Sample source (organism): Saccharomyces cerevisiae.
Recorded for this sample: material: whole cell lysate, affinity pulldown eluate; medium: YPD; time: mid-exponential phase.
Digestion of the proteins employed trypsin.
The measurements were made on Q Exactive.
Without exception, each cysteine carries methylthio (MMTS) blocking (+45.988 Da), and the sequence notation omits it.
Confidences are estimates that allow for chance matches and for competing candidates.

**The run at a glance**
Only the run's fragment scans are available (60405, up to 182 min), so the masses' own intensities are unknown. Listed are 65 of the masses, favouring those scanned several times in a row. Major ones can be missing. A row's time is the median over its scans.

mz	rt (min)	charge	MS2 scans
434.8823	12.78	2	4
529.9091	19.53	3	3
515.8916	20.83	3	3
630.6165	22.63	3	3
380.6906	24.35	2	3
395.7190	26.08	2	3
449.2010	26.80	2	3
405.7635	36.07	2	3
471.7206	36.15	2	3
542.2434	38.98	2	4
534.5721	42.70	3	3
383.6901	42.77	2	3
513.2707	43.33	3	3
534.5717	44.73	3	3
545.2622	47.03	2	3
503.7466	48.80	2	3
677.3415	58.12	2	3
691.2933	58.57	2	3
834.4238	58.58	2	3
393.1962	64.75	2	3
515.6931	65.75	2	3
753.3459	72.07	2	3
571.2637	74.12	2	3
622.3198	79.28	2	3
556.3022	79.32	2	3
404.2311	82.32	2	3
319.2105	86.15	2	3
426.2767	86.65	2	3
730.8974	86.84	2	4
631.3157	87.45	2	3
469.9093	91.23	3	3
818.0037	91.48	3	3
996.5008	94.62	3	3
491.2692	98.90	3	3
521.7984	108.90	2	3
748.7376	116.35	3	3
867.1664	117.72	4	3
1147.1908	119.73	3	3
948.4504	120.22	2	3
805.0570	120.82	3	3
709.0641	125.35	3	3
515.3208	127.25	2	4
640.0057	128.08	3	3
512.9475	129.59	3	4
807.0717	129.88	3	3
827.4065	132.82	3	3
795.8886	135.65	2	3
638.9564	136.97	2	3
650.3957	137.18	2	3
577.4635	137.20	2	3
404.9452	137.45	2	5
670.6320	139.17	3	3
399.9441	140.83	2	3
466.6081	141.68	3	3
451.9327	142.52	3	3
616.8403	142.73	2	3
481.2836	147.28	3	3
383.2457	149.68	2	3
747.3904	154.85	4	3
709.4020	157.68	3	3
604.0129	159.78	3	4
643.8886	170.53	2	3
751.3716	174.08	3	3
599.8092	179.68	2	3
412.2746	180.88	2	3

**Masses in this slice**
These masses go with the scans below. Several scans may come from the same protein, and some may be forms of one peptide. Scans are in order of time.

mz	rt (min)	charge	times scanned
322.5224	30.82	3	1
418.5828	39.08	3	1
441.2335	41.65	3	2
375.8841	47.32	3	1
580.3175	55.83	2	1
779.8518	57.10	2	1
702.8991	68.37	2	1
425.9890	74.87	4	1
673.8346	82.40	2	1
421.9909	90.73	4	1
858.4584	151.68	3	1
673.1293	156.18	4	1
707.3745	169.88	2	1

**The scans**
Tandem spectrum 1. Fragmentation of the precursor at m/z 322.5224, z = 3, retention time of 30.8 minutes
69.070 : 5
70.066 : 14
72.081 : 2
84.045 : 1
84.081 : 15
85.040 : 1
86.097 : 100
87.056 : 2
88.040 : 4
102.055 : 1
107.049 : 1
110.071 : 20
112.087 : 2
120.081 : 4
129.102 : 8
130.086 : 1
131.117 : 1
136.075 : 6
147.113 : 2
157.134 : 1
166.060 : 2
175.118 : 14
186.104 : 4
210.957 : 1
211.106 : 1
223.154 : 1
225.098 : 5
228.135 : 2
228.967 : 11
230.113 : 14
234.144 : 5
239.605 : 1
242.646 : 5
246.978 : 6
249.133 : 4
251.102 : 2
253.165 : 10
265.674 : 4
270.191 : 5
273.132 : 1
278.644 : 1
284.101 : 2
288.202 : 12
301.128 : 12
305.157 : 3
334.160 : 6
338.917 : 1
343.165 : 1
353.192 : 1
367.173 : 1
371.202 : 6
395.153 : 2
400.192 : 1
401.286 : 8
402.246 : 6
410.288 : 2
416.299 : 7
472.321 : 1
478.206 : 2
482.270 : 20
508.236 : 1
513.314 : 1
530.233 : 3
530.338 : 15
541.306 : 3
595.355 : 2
Match: LRPDIHSK
Posterior probability: 0.99
Other contenders: none in contention
Source protein: Inositolphosphotransferase 1 (IPT1, P38954)
Peaks accounted for: 70.066 = imm(P), 84.081 = imm(K-NH3), 86.097 = imm(L/I), 88.040 = imm(D), 110.071 = imm(H), 112.087 = imm(R-NH3), 129.102 = y1-H2O, 130.086 = y1-NH3, 147.113 = y1, 175.118 = b3-H2O++, 186.104 = y3++, 225.098 = HS internal, 234.144 = y2, 242.646 = y4++, 253.165 = b2-NH3, 270.191 = b2, 353.192 = y3-H2O, 371.202 = y3, 482.270 = b4, 595.355 = b5

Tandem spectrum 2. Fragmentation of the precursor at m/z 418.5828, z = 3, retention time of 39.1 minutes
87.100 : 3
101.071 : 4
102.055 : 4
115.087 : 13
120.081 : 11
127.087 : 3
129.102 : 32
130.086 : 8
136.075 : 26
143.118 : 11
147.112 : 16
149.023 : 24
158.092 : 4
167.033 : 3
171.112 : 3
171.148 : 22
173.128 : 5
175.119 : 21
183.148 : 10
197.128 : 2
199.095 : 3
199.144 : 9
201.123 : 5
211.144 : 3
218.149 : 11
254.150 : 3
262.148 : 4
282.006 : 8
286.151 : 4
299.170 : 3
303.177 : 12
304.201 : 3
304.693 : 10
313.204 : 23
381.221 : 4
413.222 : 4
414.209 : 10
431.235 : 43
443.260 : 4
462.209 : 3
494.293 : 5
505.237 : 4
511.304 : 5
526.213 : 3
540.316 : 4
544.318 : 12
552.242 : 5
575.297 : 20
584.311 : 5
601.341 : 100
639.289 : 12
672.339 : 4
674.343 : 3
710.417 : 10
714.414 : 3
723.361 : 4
Match: KKGEPLGLQQR
Posterior probability: 0.99
Other contenders: none in contention
Source protein: Protein SMY2 (SMY2, P32909)
Peaks accounted for: 101.071 = imm(Q), 102.055 = imm(E), 129.102 = b2++, 143.118 = LG-CO internal, 158.092 = y1-NH3, 171.112 = LG internal, 175.119 = y1, 183.148 = PL-CO internal, 211.144 = PL internal, 262.148 = b5-NH3++, 286.151 = y2-NH3, 299.170 = GLQ internal, 303.177 = y2, 413.222 = y3-H2O, 414.209 = y3-NH3, 431.235 = y3, 443.260 = b4, 540.316 = b5, 544.318 = y4, 584.311 = y5-NH3, 601.341 = y5, 710.417 = b7

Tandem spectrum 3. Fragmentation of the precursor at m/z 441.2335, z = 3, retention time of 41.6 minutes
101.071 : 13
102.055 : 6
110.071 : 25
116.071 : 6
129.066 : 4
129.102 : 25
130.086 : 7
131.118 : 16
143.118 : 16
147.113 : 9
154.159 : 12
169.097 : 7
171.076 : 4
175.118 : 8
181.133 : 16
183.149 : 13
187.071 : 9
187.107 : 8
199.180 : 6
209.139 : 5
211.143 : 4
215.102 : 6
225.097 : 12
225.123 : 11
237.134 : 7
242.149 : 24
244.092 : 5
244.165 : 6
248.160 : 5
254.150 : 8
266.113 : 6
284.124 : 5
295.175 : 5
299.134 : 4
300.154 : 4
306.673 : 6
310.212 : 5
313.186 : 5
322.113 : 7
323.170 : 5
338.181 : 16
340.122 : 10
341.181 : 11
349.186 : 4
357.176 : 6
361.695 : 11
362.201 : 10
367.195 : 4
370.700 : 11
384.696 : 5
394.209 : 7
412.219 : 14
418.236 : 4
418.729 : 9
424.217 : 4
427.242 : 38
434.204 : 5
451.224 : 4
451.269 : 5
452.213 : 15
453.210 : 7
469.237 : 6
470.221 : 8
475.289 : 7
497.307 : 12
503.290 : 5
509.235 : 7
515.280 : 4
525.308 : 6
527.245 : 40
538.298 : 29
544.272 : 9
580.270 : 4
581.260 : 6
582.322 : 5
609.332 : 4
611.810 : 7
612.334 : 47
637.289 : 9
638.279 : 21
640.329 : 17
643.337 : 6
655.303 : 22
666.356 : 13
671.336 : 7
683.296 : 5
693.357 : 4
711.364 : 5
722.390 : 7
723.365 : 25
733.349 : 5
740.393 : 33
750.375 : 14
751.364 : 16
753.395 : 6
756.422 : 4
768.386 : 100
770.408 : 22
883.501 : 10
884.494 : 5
Match: VDSHLGTHLNTK
Posterior probability: 0.90
Other contenders: none in contention
Source protein: Inositolphosphotransferase 1 (IPT1, P38954)
Peaks accounted for: 110.071 = imm(H), 116.071 = y2-NH3++, 129.102 = y1-H2O, 130.086 = y1-NH3, 147.113 = y1, 187.107 = a2, 215.102 = b2, 248.160 = y2, 284.124 = b3-H2O, 306.673 = y5++, 362.201 = y3, 475.289 = y4, 611.810 = y11++, 753.395 = y7-NH3, 770.408 = y7, 883.501 = y8

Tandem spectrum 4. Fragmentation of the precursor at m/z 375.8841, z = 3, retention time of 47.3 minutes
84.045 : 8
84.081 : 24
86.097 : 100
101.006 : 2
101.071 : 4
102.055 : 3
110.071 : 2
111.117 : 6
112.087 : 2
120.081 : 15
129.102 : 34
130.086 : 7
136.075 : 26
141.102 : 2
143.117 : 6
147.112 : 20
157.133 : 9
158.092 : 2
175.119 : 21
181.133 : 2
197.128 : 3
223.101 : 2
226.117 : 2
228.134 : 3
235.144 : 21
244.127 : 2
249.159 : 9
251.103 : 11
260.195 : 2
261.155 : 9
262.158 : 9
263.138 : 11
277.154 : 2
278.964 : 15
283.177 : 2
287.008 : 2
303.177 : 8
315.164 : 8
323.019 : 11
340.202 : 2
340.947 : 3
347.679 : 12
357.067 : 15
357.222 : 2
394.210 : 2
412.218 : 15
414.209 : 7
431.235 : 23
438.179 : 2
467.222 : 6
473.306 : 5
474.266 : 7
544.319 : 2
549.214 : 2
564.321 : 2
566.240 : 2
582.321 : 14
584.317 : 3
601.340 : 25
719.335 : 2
Compared with scan 2, the neutral mass is about 128.10 Da lighter. Shared peaks include that scan's y1, y2, y3, y4 and y5. Shifted by that mass: scan 2's b4 to 315.164 (b3 here), b5 to 412.218 (b4 here), b7 to 582.321 (b6 here).
Match: KGEPLGLQQR
Posterior probability: 0.99
Other contenders: none in contention
Source protein: Protein SMY2 (SMY2, P32909)
Peaks accounted for: 84.045 = imm(E-H2O), 84.081 = imm(K-NH3), 86.097 = imm(L/I), 101.071 = imm(Q), 102.055 = imm(E), 112.087 = imm(R-NH3), 158.092 = y1-NH3, 175.119 = y1, 303.177 = y2, 315.164 = b3, 394.210 = b4-H2O, 412.218 = b4, 414.209 = y3-NH3, 431.235 = y3, 544.319 = y4, 582.321 = b6, 584.317 = y5-NH3, 601.340 = y5

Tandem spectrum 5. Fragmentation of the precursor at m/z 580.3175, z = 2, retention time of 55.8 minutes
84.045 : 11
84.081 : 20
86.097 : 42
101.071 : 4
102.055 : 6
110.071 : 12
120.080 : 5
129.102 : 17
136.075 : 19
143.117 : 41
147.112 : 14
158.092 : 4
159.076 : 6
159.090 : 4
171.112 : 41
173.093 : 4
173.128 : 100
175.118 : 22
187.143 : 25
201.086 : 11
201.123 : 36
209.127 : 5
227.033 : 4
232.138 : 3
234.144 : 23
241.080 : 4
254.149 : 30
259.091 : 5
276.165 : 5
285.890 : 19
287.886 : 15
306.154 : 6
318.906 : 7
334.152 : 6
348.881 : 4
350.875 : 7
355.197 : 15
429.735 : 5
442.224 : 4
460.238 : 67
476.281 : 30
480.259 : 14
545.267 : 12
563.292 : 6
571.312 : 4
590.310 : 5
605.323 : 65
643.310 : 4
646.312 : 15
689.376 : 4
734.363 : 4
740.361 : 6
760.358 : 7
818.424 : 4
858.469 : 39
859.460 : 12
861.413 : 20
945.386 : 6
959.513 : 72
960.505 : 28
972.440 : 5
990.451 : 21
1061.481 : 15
Match: unknown

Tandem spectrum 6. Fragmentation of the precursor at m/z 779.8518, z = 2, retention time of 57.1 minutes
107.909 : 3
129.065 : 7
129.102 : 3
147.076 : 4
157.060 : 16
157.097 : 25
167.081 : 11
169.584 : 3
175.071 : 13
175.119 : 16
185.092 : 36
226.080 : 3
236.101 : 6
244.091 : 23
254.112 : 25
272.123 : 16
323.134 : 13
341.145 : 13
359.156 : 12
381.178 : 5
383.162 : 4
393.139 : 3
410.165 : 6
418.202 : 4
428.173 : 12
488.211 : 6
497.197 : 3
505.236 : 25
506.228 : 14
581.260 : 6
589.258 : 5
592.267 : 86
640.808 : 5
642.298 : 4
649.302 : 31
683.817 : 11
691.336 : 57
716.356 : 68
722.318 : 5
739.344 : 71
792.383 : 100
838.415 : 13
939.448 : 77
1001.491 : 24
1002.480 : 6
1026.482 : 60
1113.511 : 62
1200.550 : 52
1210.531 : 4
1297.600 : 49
Match: SSSPSSSFTVSSNER
Posterior probability: 0.99
Other contenders: none in contention
Source protein: Inositolphosphotransferase 1 (IPT1, P38954)
Peaks accounted for: 147.076 = a2, 157.060 = b2-H2O, 157.097 = SP-CO internal, 167.081 = SP-H2O internal, 175.071 = b2, 175.119 = y1, 185.092 = SP internal, 244.091 = b3-H2O, 254.112 = SSP-H2O internal, 272.123 = SSP internal, 341.145 = b4-H2O, 359.156 = b4, 418.202 = y3, 428.173 = b5-H2O, 488.211 = y4-NH3, 505.236 = y4, 592.267 = y5, 649.302 = y12++, 683.817 = y13-H2O++, 691.336 = y6, 792.383 = y7, 939.448 = y8, 1026.482 = y9, 1113.511 = y10, 1200.550 = y11, 1297.600 = y12

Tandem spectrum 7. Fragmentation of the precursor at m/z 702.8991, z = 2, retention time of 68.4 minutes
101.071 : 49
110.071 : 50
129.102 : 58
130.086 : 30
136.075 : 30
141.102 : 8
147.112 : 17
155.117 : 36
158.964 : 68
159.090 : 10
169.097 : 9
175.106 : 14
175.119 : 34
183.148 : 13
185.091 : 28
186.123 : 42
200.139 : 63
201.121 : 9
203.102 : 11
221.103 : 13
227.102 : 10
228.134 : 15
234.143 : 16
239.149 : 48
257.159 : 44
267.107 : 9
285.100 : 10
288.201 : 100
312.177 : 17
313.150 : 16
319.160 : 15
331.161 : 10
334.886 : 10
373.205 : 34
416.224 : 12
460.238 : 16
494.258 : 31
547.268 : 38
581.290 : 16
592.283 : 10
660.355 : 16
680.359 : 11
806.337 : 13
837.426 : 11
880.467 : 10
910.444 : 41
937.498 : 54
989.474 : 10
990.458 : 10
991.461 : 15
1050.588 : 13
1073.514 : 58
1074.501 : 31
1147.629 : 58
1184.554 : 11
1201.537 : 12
Match: GKAPIGTVVSPYSK picked at isotope +1
Posterior probability: 0.99
Other contenders: none in contention
Source protein: Protein SMY2 (SMY2, P32909)
Peaks accounted for: 129.102 = y1-H2O, 130.086 = y1-NH3, 136.075 = imm(Y), 147.112 = y1, 169.097 = b2-NH3, 186.123 = b2, 234.143 = y2, 239.149 = b3-H2O, 257.159 = b3, 494.258 = y4, 581.290 = y5, 680.359 = y6, 880.467 = y8, 937.498 = y9, 1050.588 = y10, 1147.629 = y11

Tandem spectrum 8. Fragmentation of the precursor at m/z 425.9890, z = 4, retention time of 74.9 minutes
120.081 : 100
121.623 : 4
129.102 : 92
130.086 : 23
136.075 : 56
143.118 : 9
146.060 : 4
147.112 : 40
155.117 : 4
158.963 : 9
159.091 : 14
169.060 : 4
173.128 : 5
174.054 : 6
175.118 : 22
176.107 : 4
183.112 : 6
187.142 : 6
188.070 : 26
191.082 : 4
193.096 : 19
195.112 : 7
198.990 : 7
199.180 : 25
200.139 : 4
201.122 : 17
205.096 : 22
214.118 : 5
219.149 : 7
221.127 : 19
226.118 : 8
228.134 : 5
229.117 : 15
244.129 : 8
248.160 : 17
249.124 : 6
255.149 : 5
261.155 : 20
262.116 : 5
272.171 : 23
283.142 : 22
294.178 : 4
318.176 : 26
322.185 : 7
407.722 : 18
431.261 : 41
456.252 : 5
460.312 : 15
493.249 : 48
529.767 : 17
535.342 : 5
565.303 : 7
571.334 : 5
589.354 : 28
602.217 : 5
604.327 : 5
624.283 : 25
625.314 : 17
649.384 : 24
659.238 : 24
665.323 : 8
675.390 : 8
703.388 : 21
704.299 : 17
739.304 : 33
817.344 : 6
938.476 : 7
Match: IKDSDRVPM(ox)VLIGNK
Posterior probability: 0.99
Other contenders: none in contention
Source protein: Ras-related protein RSR1 (RSR1, P13856)
Peaks accounted for: 129.102 = y1-H2O, 130.086 = y1-NH3, 147.112 = y1, 244.129 = y2-NH3, 261.155 = y2, 318.176 = y3, 407.722 = b7++, 431.261 = y4, 456.252 = b8++, 529.767 = b9++

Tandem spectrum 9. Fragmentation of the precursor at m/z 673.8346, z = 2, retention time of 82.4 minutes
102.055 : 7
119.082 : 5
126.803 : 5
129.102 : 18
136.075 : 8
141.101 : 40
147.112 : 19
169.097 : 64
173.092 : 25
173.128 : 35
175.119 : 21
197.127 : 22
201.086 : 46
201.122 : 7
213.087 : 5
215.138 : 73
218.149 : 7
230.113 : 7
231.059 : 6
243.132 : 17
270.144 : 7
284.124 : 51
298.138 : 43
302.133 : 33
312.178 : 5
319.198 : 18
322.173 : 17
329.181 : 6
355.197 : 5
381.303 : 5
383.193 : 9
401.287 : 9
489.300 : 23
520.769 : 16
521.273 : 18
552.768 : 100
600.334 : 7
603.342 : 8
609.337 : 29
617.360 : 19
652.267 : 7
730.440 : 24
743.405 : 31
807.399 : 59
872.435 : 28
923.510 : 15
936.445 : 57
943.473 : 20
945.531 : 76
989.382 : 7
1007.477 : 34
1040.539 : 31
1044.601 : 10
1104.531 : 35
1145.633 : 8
Match: ELPAEGM(ox)SDLIR
Posterior probability: 0.99
Other contenders: none in contention
Source protein: Protein ECM3 (ECM3, Q99252)
Peaks accounted for: 102.055 = a1, 175.119 = y1, 215.138 = a2, 243.132 = b2, 298.138 = PAE internal, 322.173 = b3-H2O, 401.287 = y3, 520.769 = y10-CH4SO++, 521.273 = y10-CH4SO++ isotope, 552.768 = y10++, 603.342 = y5, 743.405 = y7-CH4SO, 807.399 = y7, 936.445 = y8, 1007.477 = y9, 1040.539 = y10-CH4SO, 1104.531 = y10
Probable second peptide in the scan: AETVSQLQGLTAK/2 at m/z 673.37, with 147.112 = y1, 201.086 = b2, 218.149 = y2, 302.133 = b3, 319.198 = y3, 489.300 = y5, 617.360 = y6, 730.440 = y7, 945.531 = y9, 1044.601 = y10

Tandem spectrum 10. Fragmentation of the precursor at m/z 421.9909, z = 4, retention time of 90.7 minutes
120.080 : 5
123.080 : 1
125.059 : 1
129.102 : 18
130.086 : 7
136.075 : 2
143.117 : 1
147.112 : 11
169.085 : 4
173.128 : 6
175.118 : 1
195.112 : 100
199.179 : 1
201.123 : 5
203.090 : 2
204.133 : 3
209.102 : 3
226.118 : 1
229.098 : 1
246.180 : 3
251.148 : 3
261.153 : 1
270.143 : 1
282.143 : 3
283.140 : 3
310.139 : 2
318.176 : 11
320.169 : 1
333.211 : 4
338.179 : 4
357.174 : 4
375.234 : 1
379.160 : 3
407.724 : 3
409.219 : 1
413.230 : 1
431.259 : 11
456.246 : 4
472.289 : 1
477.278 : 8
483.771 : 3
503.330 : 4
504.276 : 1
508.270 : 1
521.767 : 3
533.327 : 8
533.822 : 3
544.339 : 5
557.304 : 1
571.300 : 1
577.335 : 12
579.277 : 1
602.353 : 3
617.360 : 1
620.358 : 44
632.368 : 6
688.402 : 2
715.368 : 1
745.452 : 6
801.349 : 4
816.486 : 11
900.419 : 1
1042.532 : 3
Relative to scan 8, the neutral mass is about 15.99 Da lighter. Shared peaks include scan 8's b7++, b8++, y1, y2, y3 and y4. Moved by the same mass, divided by the ion's charge: that scan's b9++ to 521.767.
Match: IKDSDRVPMVLIGNK
Posterior probability: 0.99
Other contenders: none in contention
Source protein: Ras-related protein RSR1 (RSR1, P13856)
Peaks accounted for: 129.102 = y1-H2O, 130.086 = y1-NH3, 147.112 = y1, 261.153 = y2, 318.176 = y3, 407.724 = b7++, 431.259 = y4, 456.246 = b8++, 477.278 = y9-NH3++, 521.767 = b9++, 544.339 = y5, 571.300 = b10++, 715.368 = b6, 1042.532 = b9
Probable second peptide in the scan: LSLHALESLRK/3 at m/z 422.92, with 201.123 = b2, 503.330 = y4, 632.368 = y5, 745.452 = y6, 816.486 = y7

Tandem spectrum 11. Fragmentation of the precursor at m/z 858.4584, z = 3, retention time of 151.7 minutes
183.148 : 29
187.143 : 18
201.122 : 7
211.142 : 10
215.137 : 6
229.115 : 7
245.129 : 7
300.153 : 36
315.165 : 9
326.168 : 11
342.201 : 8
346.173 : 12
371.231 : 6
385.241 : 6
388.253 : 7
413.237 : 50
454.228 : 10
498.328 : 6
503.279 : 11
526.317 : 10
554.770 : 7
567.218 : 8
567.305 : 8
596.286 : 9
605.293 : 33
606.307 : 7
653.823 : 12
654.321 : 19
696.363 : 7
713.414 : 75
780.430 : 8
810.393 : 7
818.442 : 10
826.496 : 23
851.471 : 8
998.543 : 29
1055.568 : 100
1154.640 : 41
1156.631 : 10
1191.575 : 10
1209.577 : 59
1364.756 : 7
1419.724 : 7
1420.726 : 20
Match: TPFIALHAQDDPIVGGDLPIDQIK
Posterior probability: 0.99
Other contenders: none in contention
Source protein: Monoacylglycerol lipase (MGL2, Q03649)
Peaks accounted for: 183.148 = PI-CO internal, 201.122 = DL-CO internal, 211.142 = PI internal, 229.115 = DL internal, 245.129 = PF internal, 326.168 = DPI internal, 346.173 = b3, 371.231 = y3-NH3, 388.253 = y3, 454.228 = PIDQ internal, 503.279 = y4, 596.286 = b11-H2O++, 605.293 = b11++, 653.823 = b12++, 713.414 = y6, 780.430 = b7, 826.496 = y7, 851.471 = b8, 998.543 = y9, 1055.568 = y10, 1154.640 = y11, 1191.575 = b11-H2O, 1209.577 = b11, 1364.756 = y13, 1419.724 = b13

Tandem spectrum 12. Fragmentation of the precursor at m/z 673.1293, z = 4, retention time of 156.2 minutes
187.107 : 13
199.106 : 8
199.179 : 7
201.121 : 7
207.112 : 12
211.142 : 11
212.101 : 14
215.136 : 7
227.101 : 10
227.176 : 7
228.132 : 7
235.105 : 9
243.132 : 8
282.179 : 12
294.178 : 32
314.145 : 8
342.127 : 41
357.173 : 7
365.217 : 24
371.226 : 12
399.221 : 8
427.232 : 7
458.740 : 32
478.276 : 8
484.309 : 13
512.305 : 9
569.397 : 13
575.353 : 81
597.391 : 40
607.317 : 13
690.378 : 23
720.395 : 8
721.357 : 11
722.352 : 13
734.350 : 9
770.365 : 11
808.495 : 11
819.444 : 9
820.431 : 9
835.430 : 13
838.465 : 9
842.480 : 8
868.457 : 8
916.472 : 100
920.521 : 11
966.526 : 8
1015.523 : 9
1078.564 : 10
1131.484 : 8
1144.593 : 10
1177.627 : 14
Match: LKELLPNFLIVHQEVPEDPIAFK
Posterior probability: 0.99
Other contenders: none in contention
Source protein: Monoacylglycerol lipase (MGL2, Q03649)
Peaks accounted for: 199.106 = PE-CO internal, 199.179 = LL-CO internal, 211.142 = LP internal, 212.101 = PN internal, 215.136 = EL-CO internal, 227.101 = PE internal, 227.176 = LL internal, 243.132 = EL internal, 282.179 = PIA internal, 294.178 = y2, 342.127 = PED internal, 357.173 = QEV internal, 365.217 = y3, 371.226 = b3, 458.740 = y8++, 478.276 = b8++, 484.309 = b4, 569.397 = a5, 575.353 = y5, 597.391 = b5, 690.378 = y6, 808.495 = b7, 916.472 = y8, 1015.523 = y9, 1144.593 = y10

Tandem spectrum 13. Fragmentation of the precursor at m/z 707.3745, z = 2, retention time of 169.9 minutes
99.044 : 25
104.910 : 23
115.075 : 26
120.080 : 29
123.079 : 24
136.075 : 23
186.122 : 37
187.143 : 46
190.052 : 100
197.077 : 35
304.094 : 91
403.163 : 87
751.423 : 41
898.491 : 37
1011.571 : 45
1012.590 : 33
Match: (ac)-M(ox)NVIFSLASFVK
Posterior probability: 0.90
Other contenders: none in contention
Source protein: Inositolphosphotransferase 1 (IPT1, P38954)
Peaks accounted for: 120.080 = imm(F), 190.052 = b1, 304.094 = b2, 403.163 = b3, 751.423 = y7, 898.491 = y8, 1011.571 = y9

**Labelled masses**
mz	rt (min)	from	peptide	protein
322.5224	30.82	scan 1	LRPDIHSK	IPT1
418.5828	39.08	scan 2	KKGEPLGLQQR	SMY2
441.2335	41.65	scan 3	VDSHLGTHLNTK	IPT1
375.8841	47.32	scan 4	KGEPLGLQQR	SMY2
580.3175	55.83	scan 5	no label	-
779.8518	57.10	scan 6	SSSPSSSFTVSSNER	IPT1
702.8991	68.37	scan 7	GKAPIGTVVSPYSK picked at isotope +1	SMY2
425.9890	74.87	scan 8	IKDSDRVPM(ox)VLIGNK	RSR1
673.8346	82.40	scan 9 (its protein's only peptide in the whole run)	ELPAEGM(ox)SDLIR	ECM3 (rests on one peptide)
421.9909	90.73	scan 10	IKDSDRVPMVLIGNK	RSR1
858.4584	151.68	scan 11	TPFIALHAQDDPIVGGDLPIDQIK	MGL2
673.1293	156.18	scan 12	LKELLPNFLIVHQEVPEDPIAFK	MGL2
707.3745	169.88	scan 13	(ac)-M(ox)NVIFSLASFVK	IPT1

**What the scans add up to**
- Scans 1, 3, 6 and 13: 4 peptides of Inositolphosphotransferase 1 (IPT1, P38954). These scans cover residues 1-12, 55-62, 271-282 and 378-392 of its 527 residues.
- Scans 2, 4 and 7: 3 peptides of Protein SMY2 (SMY2, P32909). These scans cover residues 489-499 and 593-606 of its 740 residues.
- Scans 11 and 12: 2 peptides of Monoacylglycerol lipase (MGL2, Q03649). These scans cover residues 3-25 and 354-377 of its 449 residues.